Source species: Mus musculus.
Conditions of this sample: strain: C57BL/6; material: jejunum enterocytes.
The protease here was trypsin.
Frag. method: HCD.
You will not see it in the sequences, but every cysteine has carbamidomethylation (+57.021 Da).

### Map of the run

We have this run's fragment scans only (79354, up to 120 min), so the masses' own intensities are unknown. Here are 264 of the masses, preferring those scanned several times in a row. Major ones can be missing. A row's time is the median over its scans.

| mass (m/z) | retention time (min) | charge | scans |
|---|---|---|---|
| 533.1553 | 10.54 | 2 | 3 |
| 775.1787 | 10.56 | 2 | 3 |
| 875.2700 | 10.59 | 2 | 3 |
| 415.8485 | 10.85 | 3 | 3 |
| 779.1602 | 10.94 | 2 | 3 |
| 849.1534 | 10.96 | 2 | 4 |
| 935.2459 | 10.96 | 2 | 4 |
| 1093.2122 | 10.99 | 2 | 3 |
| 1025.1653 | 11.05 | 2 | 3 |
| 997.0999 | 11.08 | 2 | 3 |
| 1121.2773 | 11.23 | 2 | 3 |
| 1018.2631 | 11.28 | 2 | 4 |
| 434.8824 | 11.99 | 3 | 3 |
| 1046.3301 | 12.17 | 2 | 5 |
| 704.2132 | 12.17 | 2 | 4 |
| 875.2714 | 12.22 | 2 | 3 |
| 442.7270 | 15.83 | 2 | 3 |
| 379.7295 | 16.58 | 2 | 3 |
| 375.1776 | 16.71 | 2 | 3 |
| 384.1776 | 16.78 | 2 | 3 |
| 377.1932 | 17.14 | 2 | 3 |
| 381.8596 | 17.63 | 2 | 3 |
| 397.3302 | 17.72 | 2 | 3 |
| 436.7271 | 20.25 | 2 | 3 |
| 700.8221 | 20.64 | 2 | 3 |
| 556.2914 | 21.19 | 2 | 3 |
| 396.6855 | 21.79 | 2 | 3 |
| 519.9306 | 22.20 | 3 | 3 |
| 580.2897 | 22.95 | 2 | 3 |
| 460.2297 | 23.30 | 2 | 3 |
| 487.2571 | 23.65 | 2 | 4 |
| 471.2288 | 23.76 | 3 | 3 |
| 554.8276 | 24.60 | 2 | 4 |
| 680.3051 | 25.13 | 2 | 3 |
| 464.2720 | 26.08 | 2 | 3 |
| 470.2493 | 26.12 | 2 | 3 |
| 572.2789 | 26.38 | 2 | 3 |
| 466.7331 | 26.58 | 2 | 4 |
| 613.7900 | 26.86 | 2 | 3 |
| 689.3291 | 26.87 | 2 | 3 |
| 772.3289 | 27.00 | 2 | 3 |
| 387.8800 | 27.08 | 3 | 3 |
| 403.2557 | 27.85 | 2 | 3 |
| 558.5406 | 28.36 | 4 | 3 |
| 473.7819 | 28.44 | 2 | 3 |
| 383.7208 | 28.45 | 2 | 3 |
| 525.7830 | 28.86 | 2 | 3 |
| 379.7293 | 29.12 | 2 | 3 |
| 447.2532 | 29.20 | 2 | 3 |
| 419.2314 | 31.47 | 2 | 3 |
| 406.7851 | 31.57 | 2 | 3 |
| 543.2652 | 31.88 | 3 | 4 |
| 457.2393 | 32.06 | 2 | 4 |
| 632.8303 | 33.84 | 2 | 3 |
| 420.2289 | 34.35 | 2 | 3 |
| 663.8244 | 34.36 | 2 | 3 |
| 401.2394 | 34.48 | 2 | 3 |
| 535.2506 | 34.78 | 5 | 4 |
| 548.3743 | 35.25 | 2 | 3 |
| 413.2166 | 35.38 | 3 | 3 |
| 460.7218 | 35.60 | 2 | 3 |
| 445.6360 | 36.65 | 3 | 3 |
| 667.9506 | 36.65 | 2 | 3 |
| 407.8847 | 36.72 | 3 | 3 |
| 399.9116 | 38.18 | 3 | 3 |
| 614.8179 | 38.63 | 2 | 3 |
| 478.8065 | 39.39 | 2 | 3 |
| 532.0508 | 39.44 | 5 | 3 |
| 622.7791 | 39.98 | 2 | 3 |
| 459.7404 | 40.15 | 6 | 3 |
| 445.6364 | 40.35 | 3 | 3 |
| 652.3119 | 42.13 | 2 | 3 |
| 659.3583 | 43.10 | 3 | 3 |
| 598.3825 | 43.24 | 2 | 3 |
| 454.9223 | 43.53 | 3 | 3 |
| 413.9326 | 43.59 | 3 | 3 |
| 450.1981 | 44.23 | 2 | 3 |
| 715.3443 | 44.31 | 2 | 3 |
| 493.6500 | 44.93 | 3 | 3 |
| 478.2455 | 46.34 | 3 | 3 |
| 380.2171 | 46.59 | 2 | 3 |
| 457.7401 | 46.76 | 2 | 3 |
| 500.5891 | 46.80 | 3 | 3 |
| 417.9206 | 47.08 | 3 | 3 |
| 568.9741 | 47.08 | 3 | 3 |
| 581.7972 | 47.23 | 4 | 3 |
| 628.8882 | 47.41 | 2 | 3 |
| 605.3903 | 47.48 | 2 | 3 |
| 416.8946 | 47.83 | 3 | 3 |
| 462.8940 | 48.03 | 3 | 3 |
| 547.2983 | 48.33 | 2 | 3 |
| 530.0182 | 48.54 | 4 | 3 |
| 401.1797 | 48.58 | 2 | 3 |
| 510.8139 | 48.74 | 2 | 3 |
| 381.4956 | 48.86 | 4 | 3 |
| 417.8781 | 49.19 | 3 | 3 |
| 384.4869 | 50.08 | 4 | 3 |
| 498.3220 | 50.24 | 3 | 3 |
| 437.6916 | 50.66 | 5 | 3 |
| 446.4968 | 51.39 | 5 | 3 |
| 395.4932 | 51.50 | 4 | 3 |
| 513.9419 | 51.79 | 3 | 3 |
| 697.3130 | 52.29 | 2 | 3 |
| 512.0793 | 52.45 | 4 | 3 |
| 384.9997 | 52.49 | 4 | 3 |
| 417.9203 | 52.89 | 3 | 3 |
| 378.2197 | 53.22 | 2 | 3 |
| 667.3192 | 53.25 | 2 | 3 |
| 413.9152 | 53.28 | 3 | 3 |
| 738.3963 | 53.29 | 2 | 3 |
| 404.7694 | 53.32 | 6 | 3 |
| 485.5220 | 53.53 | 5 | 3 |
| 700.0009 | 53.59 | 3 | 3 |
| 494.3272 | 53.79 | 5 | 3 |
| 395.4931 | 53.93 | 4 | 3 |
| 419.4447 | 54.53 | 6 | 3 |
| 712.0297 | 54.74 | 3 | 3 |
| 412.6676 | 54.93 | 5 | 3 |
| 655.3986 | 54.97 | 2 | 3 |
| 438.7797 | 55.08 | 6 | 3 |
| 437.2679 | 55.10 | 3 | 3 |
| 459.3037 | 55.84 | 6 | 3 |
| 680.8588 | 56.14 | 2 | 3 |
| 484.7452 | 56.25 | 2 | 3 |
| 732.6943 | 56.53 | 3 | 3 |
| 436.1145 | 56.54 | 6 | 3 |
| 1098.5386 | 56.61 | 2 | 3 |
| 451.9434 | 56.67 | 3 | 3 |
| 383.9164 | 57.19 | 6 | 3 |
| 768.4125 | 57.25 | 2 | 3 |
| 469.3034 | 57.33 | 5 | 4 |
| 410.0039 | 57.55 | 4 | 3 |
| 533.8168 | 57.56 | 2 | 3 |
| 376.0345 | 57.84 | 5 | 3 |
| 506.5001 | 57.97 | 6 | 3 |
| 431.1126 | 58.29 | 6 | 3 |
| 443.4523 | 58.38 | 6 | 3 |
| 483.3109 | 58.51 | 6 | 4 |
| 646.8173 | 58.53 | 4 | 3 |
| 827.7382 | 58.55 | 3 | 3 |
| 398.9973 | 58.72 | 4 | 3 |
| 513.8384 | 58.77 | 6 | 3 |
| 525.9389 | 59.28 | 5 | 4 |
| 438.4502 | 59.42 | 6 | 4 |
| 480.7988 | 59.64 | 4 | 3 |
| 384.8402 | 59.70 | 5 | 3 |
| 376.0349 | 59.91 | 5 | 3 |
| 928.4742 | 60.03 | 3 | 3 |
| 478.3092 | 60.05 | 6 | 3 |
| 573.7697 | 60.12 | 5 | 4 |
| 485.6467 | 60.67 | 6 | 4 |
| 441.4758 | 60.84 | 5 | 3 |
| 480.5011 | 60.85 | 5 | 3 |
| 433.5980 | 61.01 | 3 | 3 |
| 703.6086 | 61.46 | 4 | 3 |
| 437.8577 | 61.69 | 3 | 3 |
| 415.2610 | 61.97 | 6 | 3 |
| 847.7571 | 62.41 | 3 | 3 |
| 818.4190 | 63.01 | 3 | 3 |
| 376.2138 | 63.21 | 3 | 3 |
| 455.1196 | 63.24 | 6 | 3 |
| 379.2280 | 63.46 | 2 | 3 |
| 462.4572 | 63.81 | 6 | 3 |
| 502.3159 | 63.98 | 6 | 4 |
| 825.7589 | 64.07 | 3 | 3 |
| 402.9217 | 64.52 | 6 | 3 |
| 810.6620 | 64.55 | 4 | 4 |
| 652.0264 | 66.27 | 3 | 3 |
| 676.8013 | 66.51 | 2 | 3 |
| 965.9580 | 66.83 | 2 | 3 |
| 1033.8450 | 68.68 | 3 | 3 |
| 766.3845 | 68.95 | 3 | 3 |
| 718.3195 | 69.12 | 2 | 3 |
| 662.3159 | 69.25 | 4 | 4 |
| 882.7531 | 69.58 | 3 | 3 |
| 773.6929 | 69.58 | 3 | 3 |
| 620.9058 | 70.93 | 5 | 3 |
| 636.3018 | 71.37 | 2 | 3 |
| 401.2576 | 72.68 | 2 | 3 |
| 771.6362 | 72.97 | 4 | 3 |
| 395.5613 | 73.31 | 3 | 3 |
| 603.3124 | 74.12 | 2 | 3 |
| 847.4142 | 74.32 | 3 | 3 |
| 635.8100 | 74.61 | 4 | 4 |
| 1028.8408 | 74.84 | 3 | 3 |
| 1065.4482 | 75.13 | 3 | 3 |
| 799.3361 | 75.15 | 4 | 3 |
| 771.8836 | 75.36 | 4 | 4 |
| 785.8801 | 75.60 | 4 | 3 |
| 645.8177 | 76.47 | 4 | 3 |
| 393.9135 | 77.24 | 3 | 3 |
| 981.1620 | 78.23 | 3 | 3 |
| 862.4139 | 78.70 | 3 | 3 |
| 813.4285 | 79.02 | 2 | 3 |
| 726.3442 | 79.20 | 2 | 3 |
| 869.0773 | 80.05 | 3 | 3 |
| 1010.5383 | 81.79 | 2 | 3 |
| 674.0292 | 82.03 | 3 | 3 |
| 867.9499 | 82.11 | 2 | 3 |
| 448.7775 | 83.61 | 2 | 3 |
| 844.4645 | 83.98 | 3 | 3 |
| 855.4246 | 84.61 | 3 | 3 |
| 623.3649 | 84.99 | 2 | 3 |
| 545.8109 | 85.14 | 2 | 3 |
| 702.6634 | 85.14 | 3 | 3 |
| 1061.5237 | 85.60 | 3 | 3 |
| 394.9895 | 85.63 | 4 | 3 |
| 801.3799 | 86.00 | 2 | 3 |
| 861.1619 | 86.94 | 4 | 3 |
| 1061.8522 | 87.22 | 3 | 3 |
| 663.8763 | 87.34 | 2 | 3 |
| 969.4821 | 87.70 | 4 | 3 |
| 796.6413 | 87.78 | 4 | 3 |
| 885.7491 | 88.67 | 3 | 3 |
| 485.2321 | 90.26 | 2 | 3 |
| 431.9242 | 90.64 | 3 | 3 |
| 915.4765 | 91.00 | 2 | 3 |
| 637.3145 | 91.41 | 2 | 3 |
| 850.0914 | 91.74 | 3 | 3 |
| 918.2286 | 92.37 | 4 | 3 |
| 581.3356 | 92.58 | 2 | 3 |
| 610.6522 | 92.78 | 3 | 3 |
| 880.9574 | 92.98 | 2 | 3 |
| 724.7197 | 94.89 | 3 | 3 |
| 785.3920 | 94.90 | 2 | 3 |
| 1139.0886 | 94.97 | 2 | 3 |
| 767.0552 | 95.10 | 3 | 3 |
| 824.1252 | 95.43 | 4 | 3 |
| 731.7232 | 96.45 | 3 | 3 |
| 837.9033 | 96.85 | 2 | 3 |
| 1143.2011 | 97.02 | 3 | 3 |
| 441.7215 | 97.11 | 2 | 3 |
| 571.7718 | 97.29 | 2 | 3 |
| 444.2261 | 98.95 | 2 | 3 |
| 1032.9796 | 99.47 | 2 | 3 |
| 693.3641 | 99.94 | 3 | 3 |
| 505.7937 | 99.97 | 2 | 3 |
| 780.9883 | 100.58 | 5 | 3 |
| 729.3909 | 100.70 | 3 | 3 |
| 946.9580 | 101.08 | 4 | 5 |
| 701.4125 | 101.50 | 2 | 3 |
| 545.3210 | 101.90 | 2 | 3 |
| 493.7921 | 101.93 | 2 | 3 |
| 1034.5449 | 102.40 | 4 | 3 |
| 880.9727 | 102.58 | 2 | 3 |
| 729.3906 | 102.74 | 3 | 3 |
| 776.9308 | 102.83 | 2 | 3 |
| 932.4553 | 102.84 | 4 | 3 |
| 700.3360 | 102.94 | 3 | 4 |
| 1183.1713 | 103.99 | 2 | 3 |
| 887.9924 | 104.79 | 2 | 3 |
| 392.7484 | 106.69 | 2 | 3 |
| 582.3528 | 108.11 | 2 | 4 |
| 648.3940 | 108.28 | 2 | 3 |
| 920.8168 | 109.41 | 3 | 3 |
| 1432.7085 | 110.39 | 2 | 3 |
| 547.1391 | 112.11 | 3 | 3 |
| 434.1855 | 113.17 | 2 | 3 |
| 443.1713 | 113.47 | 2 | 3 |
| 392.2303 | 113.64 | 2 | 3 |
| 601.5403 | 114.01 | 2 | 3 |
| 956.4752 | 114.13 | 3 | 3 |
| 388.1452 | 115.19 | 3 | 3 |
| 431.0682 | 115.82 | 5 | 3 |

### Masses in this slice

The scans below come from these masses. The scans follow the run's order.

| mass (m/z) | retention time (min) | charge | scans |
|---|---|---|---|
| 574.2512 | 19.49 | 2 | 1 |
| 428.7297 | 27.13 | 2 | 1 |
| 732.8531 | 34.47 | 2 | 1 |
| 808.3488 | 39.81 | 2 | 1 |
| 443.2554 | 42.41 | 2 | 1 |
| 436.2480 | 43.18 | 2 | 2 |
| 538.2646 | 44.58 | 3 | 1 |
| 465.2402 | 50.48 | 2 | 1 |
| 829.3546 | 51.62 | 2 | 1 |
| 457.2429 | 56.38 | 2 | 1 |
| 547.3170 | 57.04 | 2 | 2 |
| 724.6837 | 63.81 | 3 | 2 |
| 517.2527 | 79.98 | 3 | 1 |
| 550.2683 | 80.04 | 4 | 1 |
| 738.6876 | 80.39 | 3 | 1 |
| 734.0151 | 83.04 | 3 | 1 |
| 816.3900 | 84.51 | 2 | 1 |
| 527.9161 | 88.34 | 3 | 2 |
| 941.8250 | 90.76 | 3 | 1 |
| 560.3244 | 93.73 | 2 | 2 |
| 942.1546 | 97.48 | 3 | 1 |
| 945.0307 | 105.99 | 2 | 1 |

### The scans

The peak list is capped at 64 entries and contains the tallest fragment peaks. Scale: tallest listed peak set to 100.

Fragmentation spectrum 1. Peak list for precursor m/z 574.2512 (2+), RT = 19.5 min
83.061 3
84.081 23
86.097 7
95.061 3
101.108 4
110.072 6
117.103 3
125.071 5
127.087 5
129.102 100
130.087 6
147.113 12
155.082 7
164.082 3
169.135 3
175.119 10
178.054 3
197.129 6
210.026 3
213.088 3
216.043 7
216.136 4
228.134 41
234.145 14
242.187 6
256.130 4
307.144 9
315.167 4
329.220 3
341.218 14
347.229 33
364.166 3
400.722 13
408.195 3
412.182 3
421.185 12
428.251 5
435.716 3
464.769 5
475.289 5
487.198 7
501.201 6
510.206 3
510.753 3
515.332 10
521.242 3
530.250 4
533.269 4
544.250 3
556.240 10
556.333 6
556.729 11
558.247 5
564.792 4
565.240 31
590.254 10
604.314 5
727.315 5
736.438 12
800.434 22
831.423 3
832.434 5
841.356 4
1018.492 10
Suggested sequence: (+42.01)-FREDHNCK
Certainty: 0.75
Other possibilities: another sequence or form (prob. 0.25)
What each peak is:
K-NH3 immonium	84.081
K immonium	101.108
H immonium	110.072
y1-H2O	129.102
y1-NH3	130.087
y1	147.113
y2	307.144
b5^2+	364.166
b6-H2O^2+	412.182
y3	421.185
b7^2+	501.201
y4	558.247
prec-H2O^2+	565.240
b4	590.254
b5	727.315
b6	841.356

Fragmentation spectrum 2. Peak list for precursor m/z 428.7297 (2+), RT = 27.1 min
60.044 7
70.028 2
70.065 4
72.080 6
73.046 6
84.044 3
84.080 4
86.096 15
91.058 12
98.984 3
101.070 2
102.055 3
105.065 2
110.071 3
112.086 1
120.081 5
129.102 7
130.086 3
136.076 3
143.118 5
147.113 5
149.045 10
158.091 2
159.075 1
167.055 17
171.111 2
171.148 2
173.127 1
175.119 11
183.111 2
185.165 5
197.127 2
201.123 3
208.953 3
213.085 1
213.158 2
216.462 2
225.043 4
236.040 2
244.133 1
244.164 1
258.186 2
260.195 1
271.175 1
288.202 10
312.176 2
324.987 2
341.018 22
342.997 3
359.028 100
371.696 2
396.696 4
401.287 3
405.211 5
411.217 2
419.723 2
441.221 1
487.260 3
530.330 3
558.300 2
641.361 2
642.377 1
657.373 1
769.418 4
Suggested sequence: SQVPSNPK
Certainty: 0.90
What each peak is:
a1	60.044
P immonium	70.065
V immonium	72.080
Q-NH3 immonium	84.044
K-NH3 immonium	84.080
Q immonium	101.070
y1-H2O	129.102
y1-NH3	130.086
y1	147.113
y2	244.164
y6-H2O^2+	312.176
prec-H2O^2+	419.723
y6	641.361
y7	769.418

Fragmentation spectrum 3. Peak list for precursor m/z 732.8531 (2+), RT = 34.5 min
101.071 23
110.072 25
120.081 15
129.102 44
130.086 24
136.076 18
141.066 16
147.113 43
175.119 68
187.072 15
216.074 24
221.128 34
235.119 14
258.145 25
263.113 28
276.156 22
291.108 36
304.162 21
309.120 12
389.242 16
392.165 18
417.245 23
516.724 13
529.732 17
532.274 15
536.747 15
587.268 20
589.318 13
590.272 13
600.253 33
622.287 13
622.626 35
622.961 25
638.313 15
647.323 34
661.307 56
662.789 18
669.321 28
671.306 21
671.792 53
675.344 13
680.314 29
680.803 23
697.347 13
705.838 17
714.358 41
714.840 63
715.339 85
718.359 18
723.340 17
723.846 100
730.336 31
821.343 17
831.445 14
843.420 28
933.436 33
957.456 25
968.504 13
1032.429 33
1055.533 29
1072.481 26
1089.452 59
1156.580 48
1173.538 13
Suggested sequence: (+42.01)-EHTSHLEAELEK
Certainty: 0.70
Other possibilities: another sequence or form (prob. 0.30)
What each peak is:
H immonium	110.072
y1-H2O	129.102
y1-NH3	130.086
y1	147.113
y2-H2O	258.145
y2	276.156
b2-H2O	291.108
b2	309.120
y3	389.242
b9-H2O^2+	529.732
y5	589.318
y11-H2O^2+	638.313
y11^2+	647.323
y6	718.359
prec-H2O^2+	723.846
y7	831.445
y8	968.504
y9	1055.533
y10	1156.580

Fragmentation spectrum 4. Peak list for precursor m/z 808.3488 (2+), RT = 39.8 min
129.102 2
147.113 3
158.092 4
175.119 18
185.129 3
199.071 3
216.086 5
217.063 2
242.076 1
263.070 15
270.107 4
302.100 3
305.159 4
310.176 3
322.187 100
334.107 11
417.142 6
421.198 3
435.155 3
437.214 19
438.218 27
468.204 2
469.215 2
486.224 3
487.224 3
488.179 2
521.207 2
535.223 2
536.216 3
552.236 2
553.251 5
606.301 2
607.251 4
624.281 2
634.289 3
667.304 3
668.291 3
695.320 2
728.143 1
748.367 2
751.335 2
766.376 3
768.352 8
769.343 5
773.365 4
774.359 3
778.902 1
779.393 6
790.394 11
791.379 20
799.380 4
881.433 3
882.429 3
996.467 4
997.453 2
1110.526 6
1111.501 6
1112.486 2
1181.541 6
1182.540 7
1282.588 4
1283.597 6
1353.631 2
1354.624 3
Suggested sequence: M(+15.99)DATANDITNDQYK
Certainty: 0.99
What each peak is:
y1-H2O	129.102
y1	147.113
b2-CH4SO	199.071
b2	263.070
b3-CH4SO	270.107
y2	310.176
b3	334.107
b4-H2O	417.142
b4	435.155
b5-H2O	488.179
y5	667.304
y6-NH3	751.335
y6	768.352
y7	881.433
y7 iso1	882.429
y8	996.467
y10	1181.541
y10 iso1	1182.540
y11	1282.588
y11 iso1	1283.597
y12	1353.631
y12 iso1	1354.624

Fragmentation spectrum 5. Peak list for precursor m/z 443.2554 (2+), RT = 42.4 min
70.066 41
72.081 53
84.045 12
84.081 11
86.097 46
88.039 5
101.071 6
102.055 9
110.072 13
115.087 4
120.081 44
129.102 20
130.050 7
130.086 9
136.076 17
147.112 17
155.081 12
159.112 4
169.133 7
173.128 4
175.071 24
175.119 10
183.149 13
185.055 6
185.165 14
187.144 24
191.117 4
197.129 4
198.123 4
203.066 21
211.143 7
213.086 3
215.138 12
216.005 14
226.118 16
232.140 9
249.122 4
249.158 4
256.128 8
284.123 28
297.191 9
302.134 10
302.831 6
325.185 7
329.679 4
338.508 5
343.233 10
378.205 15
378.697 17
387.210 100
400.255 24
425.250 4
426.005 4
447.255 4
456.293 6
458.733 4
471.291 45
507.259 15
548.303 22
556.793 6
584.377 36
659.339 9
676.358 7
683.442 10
Suggested sequence: DSVIAGPVK
Certainty: 0.99
What each peak is:
P immonium	70.066
V immonium	72.081
K-NH3 immonium	84.081
L/I immonium	86.097
a1	88.039
y1-H2O	129.102
y1-NH3	130.086
y1	147.112
int GP	155.081
int PV-CO	169.133
a2	175.071
b2-H2O	185.055
int PV	197.129
b2	203.066
int AGP	226.118
b3-H2O	284.123
b3	302.134
int AGPV	325.185
y3	343.233
y4	400.255
y5	471.291
y6	584.377
y7	683.442

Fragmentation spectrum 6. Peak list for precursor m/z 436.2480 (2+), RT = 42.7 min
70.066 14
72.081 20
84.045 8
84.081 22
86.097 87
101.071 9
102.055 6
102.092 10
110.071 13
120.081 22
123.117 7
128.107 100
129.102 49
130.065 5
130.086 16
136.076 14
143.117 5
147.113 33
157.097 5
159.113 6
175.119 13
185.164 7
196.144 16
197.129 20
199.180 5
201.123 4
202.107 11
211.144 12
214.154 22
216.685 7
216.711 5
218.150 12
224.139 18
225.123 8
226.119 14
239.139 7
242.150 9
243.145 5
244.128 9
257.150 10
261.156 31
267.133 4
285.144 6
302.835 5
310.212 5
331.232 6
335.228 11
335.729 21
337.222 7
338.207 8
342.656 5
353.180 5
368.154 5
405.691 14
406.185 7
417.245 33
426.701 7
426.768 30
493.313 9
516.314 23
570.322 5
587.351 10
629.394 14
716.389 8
Suggested sequence: (+42.01)-LEQQLAK
Certainty: 0.75
Other possibilities: another sequence or form (prob. 0.25)
What each peak is:
E-H2O immonium	84.045
K-NH3 immonium	84.081
L/I immonium	86.097
Q immonium	101.071
E immonium	102.055
a1	128.107
y1-H2O	129.102
y1-NH3	130.086
y1	147.113
y2-NH3	201.123
y2	218.150
a2	257.150
b2-H2O	267.133
b2	285.144
y3	331.232
y5-NH3	570.322
y5	587.351
y6	716.389

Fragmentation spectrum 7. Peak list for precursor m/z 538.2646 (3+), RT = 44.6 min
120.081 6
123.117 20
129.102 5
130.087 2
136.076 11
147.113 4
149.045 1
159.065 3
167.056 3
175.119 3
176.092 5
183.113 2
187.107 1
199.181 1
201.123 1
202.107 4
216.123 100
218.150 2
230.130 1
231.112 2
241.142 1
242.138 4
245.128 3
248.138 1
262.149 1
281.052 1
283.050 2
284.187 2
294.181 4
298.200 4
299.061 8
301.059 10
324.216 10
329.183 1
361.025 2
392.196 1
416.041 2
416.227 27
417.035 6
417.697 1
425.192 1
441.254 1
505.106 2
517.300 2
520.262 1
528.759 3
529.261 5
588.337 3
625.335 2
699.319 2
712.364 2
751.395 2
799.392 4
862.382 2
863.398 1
Suggested sequence: GAFHTQGYYAAVEAK
Certainty: 0.90
What each peak is:
F immonium	120.081
y1-H2O	129.102
y1-NH3	130.087
Y immonium	136.076
y1	147.113
y2-NH3	201.123
y2	218.150
a3	248.138
y3-H2O	329.183
y5	517.300
y6	588.337
b7	699.319
y7	751.395
b8	862.382

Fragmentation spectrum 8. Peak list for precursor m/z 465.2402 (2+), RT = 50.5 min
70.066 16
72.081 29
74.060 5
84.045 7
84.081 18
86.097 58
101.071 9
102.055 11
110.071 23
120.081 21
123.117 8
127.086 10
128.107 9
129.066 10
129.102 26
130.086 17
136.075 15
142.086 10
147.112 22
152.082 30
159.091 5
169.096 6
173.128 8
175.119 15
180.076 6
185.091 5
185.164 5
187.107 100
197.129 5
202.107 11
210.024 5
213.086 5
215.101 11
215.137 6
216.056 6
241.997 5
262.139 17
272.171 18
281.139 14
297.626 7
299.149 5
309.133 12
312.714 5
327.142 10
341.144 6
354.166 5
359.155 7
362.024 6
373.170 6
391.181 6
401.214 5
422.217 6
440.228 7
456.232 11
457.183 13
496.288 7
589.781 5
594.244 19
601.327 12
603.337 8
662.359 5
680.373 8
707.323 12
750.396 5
Suggested sequence: (+42.01)-HFLVEDK
Certainty: 0.90
What each peak is:
V immonium	72.081
E-H2O immonium	84.045
K-NH3 immonium	84.081
L/I immonium	86.097
E immonium	102.055
H immonium	110.071
F immonium	120.081
y1-H2O	129.102
y1-NH3	130.086
y1	147.112
a1	152.082
b1	180.076
y2	262.139
a2	299.149
b2-H2O	309.133
b2	327.142
y3-H2O	373.170
y3	391.181
b3-H2O	422.217
b3	440.228
prec-H2O^2+	456.232
y5	603.337
y6	750.396

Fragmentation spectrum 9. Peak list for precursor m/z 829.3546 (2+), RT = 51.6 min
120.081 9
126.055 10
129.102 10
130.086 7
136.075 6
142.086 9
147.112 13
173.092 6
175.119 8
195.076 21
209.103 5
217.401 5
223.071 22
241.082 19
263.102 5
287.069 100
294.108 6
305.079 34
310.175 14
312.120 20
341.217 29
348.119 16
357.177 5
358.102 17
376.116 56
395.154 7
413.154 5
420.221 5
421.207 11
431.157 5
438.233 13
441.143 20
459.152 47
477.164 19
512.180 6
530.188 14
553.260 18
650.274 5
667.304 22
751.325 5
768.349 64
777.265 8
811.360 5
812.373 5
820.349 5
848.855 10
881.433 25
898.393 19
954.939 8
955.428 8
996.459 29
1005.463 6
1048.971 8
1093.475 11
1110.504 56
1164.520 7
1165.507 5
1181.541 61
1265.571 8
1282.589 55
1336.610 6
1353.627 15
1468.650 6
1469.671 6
Relative to scan 4, the neutral mass is about 42.01 Da heavier. Recurring here: scan 4's y2, y5, y6, y7, y8, y10, y11 and y12. Shifted by that mass: that scan's b2 to 305.079, b3 to 376.116, b4 to 477.164.
Suggested sequence: (+42.01)-M(+15.99)DATANDITNDQYK
Certainty: 0.90
What each peak is:
y1-H2O	129.102
y1-NH3	130.086
Y immonium	136.075
y1	147.112
int AT	173.092
b2-CH4SO	241.082
b2-H2O	287.069
b2	305.079
y2	310.175
b3-CH4SO	312.120
a3	348.119
b3-H2O	358.102
b3	376.116
y3-H2O	420.221
y3-NH3	421.207
y3	438.233
b4-H2O	459.152
b4	477.164
b5-H2O	530.188
y4	553.260
y5-NH3	650.274
y5	667.304
y6-NH3	751.325
y6	768.349
b7	777.265
prec-H2O^2+	820.349
y7	881.433
y8	996.459
y9-NH3	1093.475
y9	1110.504
y10-NH3	1164.520
y10	1181.541
y11-NH3	1265.571
y11	1282.589
y12	1353.627
y13	1468.650

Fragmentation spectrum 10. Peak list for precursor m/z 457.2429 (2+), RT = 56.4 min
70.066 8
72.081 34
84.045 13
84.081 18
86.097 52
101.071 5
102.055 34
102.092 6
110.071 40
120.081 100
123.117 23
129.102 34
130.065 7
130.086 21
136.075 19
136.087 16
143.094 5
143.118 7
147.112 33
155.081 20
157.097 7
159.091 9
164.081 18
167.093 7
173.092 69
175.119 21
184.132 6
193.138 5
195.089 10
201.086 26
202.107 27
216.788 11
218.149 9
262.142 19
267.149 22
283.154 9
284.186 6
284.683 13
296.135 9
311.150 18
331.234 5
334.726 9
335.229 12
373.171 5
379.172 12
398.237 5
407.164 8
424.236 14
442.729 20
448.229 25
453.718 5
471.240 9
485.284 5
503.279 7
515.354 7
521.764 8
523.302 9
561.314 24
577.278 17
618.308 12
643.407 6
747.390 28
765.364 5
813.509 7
Relative to scan 8, this peptide measures about 15.99 Da lighter. The peaks in common include that scan's y1 and y2. Shifted by that mass: scan 8's b1 to 164.081, b2 to 311.150, b3 to 424.236.
Suggested sequence: (+26.02)-HFLVEDK
Certainty: 0.85
Other possibilities: another sequence or form (prob. 0.15)
What each peak is:
V immonium	72.081
E-H2O immonium	84.045
K-NH3 immonium	84.081
L/I immonium	86.097
E immonium	102.055
H immonium	110.071
F immonium	120.081
y1-H2O	129.102
y1-NH3	130.086
a1	136.087
y1	147.112
b1	164.081
y2	262.142
a2	283.154
b2	311.150
y3-H2O	373.171
b3	424.236
b4	523.302

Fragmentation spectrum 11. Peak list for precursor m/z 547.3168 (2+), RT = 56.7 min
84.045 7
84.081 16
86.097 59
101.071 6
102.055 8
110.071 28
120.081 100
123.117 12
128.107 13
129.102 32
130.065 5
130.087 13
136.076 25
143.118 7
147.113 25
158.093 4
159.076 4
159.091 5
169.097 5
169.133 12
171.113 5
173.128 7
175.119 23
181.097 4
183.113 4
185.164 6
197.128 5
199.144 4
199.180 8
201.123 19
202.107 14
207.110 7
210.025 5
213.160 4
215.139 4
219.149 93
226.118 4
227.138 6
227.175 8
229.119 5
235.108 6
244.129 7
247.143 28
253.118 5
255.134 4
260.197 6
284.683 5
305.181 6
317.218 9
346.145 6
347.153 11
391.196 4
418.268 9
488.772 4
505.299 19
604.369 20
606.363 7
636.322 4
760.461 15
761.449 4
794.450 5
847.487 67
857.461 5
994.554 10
Suggested sequence: VFSGVVSTGLK
Certainty: 0.99
What each peak is:
K-NH3 immonium	84.081
L/I immonium	86.097
F immonium	120.081
y1-H2O	129.102
y1-NH3	130.087
int GL-CO	143.118
y1	147.113
int TG	159.076
int GL	171.113
int VV	199.144
int FS-CO	207.110
a2	219.149
int SGV-H2O	226.118
int FS	235.108
int SGV	244.129
b2	247.143
y2	260.197
y3	317.218
b4	391.196
y4	418.268
y10-H2O^2+	488.772
y5	505.299
y6	604.369
y8	760.461
y9	847.487
y10	994.554

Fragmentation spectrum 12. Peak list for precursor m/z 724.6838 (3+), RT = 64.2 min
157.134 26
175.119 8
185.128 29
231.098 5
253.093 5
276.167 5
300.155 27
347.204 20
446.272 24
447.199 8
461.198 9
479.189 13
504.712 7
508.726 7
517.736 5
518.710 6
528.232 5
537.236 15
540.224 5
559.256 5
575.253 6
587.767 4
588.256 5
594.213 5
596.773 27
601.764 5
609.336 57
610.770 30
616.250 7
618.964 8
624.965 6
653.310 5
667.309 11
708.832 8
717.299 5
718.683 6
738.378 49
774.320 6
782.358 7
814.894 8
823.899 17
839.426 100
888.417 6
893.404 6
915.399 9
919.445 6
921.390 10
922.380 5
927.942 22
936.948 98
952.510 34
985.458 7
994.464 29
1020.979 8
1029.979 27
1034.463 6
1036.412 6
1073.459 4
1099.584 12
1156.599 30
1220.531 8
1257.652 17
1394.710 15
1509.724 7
Suggested sequence: IADPEHDHTGFLTEYVATR
Certainty: 0.99
What each peak is:
a2	157.134
y1	175.119
b2	185.128
int TE	231.098
int HD	253.093
y2	276.167
b3	300.155
y3	347.204
y4	446.272
int DPEH	479.189
b9^2+	508.726
b10-H2O^2+	528.232
b10^2+	537.236
b11-H2O^2+	601.764
y5	609.336
b11^2+	610.770
int PEHDH	616.250
y16^3+	624.965
b12^2+	667.309
b13-H2O^2+	708.832
int PEHDHT	717.299
prec-H2O^3+	718.683
y6	738.378
b14^2+	782.358
y14-H2O^2+	814.894
y14^2+	823.899
y7	839.426
y15^2+	888.417
b8	915.399
y16-H2O^2+	927.942
y16^2+	936.948
y8	952.510
y17-H2O^2+	985.458
y17^2+	994.464
y18-H2O^2+	1020.979
y18^2+	1029.979
b10	1073.459
y9	1099.584
y10	1156.599
b11	1220.531
y11	1257.652
y12	1394.710
y13	1509.724

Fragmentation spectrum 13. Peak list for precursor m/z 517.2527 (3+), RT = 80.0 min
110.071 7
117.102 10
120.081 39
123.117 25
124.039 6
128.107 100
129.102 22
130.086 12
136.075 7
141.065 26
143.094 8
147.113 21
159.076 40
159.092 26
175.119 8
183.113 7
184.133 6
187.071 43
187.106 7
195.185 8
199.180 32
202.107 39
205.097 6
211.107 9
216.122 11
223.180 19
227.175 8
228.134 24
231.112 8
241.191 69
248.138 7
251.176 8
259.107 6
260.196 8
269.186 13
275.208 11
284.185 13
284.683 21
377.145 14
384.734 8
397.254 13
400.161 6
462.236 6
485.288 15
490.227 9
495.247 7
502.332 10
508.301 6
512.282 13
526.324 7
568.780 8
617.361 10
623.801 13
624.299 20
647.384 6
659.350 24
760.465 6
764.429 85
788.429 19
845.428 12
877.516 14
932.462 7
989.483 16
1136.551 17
Suggested sequence: GEVQFGSWFDHIK
Certainty: 0.99
What each peak is:
H immonium	110.071
F immonium	120.081
y1-H2O	129.102
y1-NH3	130.086
y1	147.113
a2	159.076
W immonium	159.092
b2	187.071
y2	260.196
y3	397.254
int FDH	400.161
y8^2+	495.247
y4	512.282
y9^2+	568.780
y10-H2O^2+	623.801
y10-NH3^2+	624.299
y5	659.350
y6	845.428
y7	932.462
y8	989.483
y9	1136.551

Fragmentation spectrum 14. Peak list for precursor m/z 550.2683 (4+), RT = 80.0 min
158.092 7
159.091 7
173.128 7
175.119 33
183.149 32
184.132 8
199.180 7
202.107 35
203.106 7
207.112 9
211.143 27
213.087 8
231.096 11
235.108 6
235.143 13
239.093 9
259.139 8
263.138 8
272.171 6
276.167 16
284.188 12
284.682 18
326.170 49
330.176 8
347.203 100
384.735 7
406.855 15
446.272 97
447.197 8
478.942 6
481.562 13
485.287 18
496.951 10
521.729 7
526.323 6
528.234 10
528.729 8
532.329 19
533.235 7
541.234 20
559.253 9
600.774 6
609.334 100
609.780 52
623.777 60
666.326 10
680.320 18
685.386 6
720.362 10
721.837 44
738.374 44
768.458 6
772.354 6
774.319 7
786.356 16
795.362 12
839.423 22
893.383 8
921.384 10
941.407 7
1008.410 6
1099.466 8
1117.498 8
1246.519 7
Against scan 12, this peptide measures about 26.01 Da heavier. The peaks in common include that scan's y1, y2, y3, y4, y5, y6 and y7. Shifted by that mass, divided by the ion's charge: scan 12's b2 to 211.143, b3 to 326.170, b8 to 941.407, b9^2+ to 521.729, b10 to 1099.466.
Suggested sequence: (+26.02)-IADPEHDHTGFLTEYVATR
Certainty: 0.85
Other possibilities: another sequence or form (prob. 0.15)
What each peak is:
y1-NH3	158.092
y1	175.119
a2	183.149
b2	211.143
int DP	213.087
int TE	231.096
int YV-CO	235.143
y2-NH3	259.139
int YV	263.138
y2	276.167
b3	326.170
y3-NH3	330.176
y3	347.203
y4	446.272
b9^2+	521.729
b10-H2O^2+	541.234
y5	609.334
b11^2+	623.777
b12^2+	680.320
y6-H2O	720.362
b13-H2O^2+	721.837
y6	738.374
b14^2+	795.362
y7	839.423
b8	941.407
b10	1099.466

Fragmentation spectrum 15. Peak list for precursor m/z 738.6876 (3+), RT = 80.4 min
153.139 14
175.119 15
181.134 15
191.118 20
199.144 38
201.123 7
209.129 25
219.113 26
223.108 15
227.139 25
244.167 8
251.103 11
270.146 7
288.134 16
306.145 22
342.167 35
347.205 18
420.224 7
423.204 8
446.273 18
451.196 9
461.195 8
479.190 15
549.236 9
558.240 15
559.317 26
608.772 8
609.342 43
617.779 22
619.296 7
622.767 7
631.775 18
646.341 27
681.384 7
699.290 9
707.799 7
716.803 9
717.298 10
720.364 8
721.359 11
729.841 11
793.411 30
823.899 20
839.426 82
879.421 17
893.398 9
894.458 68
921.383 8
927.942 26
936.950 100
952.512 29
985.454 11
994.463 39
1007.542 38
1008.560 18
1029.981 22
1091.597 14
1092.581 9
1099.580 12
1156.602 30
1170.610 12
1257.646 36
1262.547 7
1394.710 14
Relative to scan 12, the neutral mass is about 42.01 Da heavier. Recurring here: that scan's y9, y10, y11, y12, y14^2+, y16^2+, y17^2+ and y18^2+. Shifted by that mass, divided by the ion's charge: scan 12's b2 to 227.139, b3 to 342.167, b10^2+ to 558.240, b11 to 1262.547, b11^2+ to 631.775.
Suggested sequence: (+42.01)-IADPEHDHTGFLTEYVATR
Certainty: 0.80
Other possibilities: another sequence or form (prob. 0.20)
What each peak is:
y1	175.119
a2	199.144
b2-H2O	209.129
b2	227.139
int TGF-H2O	288.134
int TGF	306.145
b3	342.167
y3	347.205
y4	446.273
int DPEH	479.190
b10-H2O^2+	549.236
b10^2+	558.240
y5	609.342
b11-H2O^2+	622.767
b11^2+	631.775
int PEHDHT	717.298
y6-H2O	720.364
y6-NH3	721.359
b13-H2O^2+	729.841
y14^2+	823.899
y7	839.426
y15-H2O^2+	879.421
y16-H2O^2+	927.942
y16^2+	936.950
y8	952.512
y17-H2O^2+	985.454
y17^2+	994.463
y18^2+	1029.981
y9	1099.580
y10	1156.602
y11	1257.646
b11	1262.547
y12	1394.710

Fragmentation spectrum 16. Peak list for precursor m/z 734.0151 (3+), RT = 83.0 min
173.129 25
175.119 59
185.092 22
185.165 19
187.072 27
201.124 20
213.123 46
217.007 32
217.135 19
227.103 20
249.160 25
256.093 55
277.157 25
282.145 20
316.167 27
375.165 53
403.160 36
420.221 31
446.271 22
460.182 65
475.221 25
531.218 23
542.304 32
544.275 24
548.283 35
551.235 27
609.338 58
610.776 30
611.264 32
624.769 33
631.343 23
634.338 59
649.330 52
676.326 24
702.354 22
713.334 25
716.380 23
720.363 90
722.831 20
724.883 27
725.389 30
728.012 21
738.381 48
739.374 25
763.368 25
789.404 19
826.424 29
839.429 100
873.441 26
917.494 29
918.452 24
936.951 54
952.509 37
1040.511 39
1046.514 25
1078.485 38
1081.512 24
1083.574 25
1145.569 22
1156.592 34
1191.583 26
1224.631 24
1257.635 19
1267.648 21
Against scan 12, the neutral mass is about 27.99 Da heavier. Recurring here: scan 12's y4, y5, y6, y7, y8, y10, y11 and y16^2+. Moved by the same mass, divided by the ion's charge: scan 12's b2 to 213.123, b10^2+ to 551.235, b11^2+ to 624.769.
Suggested sequence: (+27.99)-IADPEHDHTGFLTEYVATR
Certainty: 0.85
Other possibilities: another sequence or form (prob. 0.15)
What each peak is:
y1	175.119
b2	213.123
y7^2+	420.221
y4	446.271
b10^2+	551.235
y5	609.338
b11^2+	624.769
y6-H2O	720.363
b13-H2O^2+	722.831
prec-H2O^3+	728.012
y6	738.381
y7	839.429
y16^2+	936.951
y8	952.509
y10	1156.592
y11	1257.635

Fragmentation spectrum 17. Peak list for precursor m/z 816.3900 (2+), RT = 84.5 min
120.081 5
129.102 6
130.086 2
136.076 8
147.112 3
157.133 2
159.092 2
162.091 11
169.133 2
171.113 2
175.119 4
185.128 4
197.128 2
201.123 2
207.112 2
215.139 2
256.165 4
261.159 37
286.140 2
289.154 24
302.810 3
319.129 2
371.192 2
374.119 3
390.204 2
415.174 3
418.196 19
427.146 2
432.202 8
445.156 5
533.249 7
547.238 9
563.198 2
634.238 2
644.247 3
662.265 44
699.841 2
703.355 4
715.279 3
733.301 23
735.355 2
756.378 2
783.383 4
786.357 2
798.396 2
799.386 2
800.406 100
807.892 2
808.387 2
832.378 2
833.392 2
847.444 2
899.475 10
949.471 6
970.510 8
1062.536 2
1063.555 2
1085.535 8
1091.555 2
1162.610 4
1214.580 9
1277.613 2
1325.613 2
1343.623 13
Suggested sequence: (+26.02)-VYEEDAVPGLTPCR
Certainty: 0.90
What each peak is:
Y immonium	136.076
int VP-CO	169.133
int AV	171.113
y1	175.119
int VP	197.128
int LT	215.139
a2	261.159
int DAV	286.140
b2	289.154
int EED	374.119
a3	390.204
y3-NH3	415.174
b3	418.196
y3	432.202
int EEDA	445.156
y4	533.249
b4	547.238
b5	662.265
y6	703.355
b6	733.301
y7-NH3	783.383
y7	800.406
b7	832.378
y8	899.475
y9	970.510
y10	1085.535
y11	1214.580
y12-H2O	1325.613
y12	1343.623

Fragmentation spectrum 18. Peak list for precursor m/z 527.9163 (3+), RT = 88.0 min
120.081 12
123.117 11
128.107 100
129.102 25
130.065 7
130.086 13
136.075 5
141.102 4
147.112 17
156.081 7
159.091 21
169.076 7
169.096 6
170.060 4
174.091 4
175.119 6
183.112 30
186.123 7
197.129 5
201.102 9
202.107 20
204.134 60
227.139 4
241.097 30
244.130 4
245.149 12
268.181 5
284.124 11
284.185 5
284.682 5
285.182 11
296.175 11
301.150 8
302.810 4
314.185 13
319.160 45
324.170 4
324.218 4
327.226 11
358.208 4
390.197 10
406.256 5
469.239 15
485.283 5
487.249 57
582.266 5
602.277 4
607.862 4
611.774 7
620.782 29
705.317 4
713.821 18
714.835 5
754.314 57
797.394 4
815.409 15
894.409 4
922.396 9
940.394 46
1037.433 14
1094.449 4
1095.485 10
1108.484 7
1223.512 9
Suggested sequence: unassigned

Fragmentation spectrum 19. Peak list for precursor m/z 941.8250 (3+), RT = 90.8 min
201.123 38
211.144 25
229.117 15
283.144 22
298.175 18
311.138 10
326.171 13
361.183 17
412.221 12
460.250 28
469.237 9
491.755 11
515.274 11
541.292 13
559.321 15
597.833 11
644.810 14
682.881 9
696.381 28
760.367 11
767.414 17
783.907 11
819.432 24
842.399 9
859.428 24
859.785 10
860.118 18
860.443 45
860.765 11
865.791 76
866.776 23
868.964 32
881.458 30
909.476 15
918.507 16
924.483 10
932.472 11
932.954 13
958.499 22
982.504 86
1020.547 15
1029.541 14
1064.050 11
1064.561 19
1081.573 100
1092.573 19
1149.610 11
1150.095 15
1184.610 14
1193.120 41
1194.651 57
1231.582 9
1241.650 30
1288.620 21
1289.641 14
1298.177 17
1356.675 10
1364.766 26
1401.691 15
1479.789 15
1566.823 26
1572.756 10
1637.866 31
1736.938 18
Suggested sequence: EVPISNGSGFVVASDGLIVTNAHVVADR
Certainty: 0.99
What each peak is:
a2	201.123
int PI	211.144
b2	229.117
a3	298.175
b3	326.171
y3	361.183
int PISN	412.221
y4	460.250
int PISNG	469.237
y9^2+	491.755
y10^2+	541.292
y5	559.321
y11^2+	597.833
y13^2+	682.881
y6	696.381
y7	767.414
y15^2+	783.907
y16^2+	819.432
y17-NH3^2+	860.443
y26^3+	865.791
y17^2+	868.964
y8	881.458
y18^2+	918.507
y9	982.504
y20^2+	1020.547
y21^2+	1064.050
y10-NH3	1064.561
y10	1081.573
y22^2+	1092.573
y24-NH3^2+	1184.610
y24^2+	1193.120
y11	1194.651
y26^2+	1298.177
y13	1364.766
y14	1479.789
y15	1566.823
y16	1637.866
y17	1736.938

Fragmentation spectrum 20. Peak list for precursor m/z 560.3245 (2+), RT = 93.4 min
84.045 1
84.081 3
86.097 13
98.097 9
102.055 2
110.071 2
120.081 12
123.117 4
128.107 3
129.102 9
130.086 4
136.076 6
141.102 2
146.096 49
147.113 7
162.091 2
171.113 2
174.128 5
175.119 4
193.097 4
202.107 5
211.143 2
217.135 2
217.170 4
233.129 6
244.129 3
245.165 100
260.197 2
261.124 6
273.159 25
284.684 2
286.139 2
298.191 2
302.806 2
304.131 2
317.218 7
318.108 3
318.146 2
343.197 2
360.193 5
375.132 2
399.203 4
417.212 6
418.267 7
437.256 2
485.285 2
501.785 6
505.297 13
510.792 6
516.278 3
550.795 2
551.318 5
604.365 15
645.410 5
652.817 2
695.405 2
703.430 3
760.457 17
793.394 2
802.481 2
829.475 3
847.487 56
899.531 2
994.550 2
Compared with scan 11, the neutral mass is about 26.02 Da heavier. The peaks in common include that scan's y2, y3, y4, y5, y6, y8, y9 and y10. Moved by the same mass: scan 11's b2 to 273.159, b4 to 417.212.
Suggested sequence: (+26.02)-VFSGVVSTGLK
Certainty: 0.85
Other possibilities: another sequence or form (prob. 0.15)
What each peak is:
K-NH3 immonium	84.081
L/I immonium	86.097
a1	98.097
F immonium	120.081
y1-H2O	129.102
y1-NH3	130.086
y1	147.113
int GL	171.113
int SGV	244.129
a2	245.165
y2	260.197
b2	273.159
y3	317.218
int SGVV	343.197
b3	360.193
b4-H2O	399.203
b4	417.212
y4	418.267
y5	505.297
b5	516.278
prec-H2O^2+	551.318
y6	604.365
y7	703.430
y8	760.457
y9-H2O	829.475
y9	847.487
y10	994.550

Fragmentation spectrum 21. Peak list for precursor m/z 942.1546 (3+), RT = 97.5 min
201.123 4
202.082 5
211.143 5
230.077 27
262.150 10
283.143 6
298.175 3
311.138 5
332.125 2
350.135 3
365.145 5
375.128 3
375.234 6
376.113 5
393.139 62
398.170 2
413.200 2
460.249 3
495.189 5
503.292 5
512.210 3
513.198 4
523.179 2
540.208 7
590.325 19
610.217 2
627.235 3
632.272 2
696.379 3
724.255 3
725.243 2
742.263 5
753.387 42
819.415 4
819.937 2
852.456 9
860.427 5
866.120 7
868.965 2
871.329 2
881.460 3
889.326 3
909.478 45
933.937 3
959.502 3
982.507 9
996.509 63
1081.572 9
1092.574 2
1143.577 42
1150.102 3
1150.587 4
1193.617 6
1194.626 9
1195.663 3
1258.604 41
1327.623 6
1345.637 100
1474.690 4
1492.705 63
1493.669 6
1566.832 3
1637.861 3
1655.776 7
Against scan 19, the neutral mass is about 0.99 Da heavier. Shared peaks include that scan's y6, y8, y9, y10, y15, y16, y17^2+ and y22^2+. Shifted by that mass, divided by the ion's charge: scan 19's y24^2+ to 1193.617, y26^3+ to 866.120.
Suggested sequence: EVPISN(+0.98)GSGFVVASDGLIVTNAHVVADR
Certainty: 0.90
What each peak is:
a2	201.123
int GSG	202.082
a3	298.175
int PISN(+0.98)	413.200
y4	460.249
y6	696.379
y26^3+	866.120
y17^2+	868.965
y8	881.460
y9	982.507
y10	1081.572
y22^2+	1092.574
y23^2+	1150.102
y24^2+	1193.617
y15	1566.832
y16	1637.861

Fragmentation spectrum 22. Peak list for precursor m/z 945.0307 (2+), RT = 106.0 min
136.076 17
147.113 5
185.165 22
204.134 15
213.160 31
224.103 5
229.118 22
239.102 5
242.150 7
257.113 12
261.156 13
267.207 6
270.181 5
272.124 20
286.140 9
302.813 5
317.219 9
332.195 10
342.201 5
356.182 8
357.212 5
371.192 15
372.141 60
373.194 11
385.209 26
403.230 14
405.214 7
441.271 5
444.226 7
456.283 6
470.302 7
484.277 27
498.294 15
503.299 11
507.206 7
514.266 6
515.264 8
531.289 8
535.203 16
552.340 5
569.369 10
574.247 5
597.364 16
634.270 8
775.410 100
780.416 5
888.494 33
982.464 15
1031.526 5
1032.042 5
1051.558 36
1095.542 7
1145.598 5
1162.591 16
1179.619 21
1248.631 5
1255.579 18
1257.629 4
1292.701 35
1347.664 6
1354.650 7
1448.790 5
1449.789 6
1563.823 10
Suggested sequence: VLIDGVLQYLPFQAAGGK
Certainty: 0.99
What each peak is:
Y immonium	136.076
y1	147.113
a2	185.165
y2	204.134
b2	213.160
int ID	229.118
int LQ	242.150
y3	261.156
int GVL	270.181
int DGV	272.124
int IDG	286.140
y4	332.195
int LID	342.201
int IDGV	385.209
y5	403.230
int LQY	405.214
b4	441.271
int PFQA	444.226
a5	470.302
b5	498.294
y6-NH3	514.266
int PFQAA	515.264
y6	531.289
a6	569.369
b6	597.364
y8	775.410
y9	888.494
y10	1051.558
y11-NH3	1162.591
y11	1179.619
y12	1292.701
y14	1448.790
y14 iso1	1449.789
y15	1563.823

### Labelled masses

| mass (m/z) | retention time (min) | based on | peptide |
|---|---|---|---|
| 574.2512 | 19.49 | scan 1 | (+42.01)-FREDHNCK (uncertain) |
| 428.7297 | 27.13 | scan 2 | SQVPSNPK |
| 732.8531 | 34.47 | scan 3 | (+42.01)-EHTSHLEAELEK (uncertain) |
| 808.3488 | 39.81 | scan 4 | M(+15.99)DATANDITNDQYK |
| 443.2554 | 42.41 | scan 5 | DSVIAGPVK |
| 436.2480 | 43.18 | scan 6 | (+42.01)-LEQQLAK (uncertain) |
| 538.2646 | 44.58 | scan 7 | GAFHTQGYYAAVEAK |
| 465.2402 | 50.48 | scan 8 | (+42.01)-HFLVEDK |
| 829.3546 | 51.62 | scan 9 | (+42.01)-M(+15.99)DATANDITNDQYK |
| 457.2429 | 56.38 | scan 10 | (+26.02)-HFLVEDK |
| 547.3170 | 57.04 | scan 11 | VFSGVVSTGLK |
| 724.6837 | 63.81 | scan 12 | IADPEHDHTGFLTEYVATR |
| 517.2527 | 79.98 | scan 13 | GEVQFGSWFDHIK |
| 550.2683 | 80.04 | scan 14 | (+26.02)-IADPEHDHTGFLTEYVATR |
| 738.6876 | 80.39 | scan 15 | (+42.01)-IADPEHDHTGFLTEYVATR (uncertain) |
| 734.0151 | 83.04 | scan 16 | (+27.99)-IADPEHDHTGFLTEYVATR |
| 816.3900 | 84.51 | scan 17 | (+26.02)-VYEEDAVPGLTPCR |
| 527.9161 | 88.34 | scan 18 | not assigned |
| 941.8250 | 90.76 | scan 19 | EVPISNGSGFVVASDGLIVTNAHVVADR |
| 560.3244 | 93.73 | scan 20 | (+26.02)-VFSGVVSTGLK |
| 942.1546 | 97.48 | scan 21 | EVPISN(+0.98)GSGFVVASDGLIVTNAHVVADR |
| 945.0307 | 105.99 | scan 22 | VLIDGVLQYLPFQAAGGK |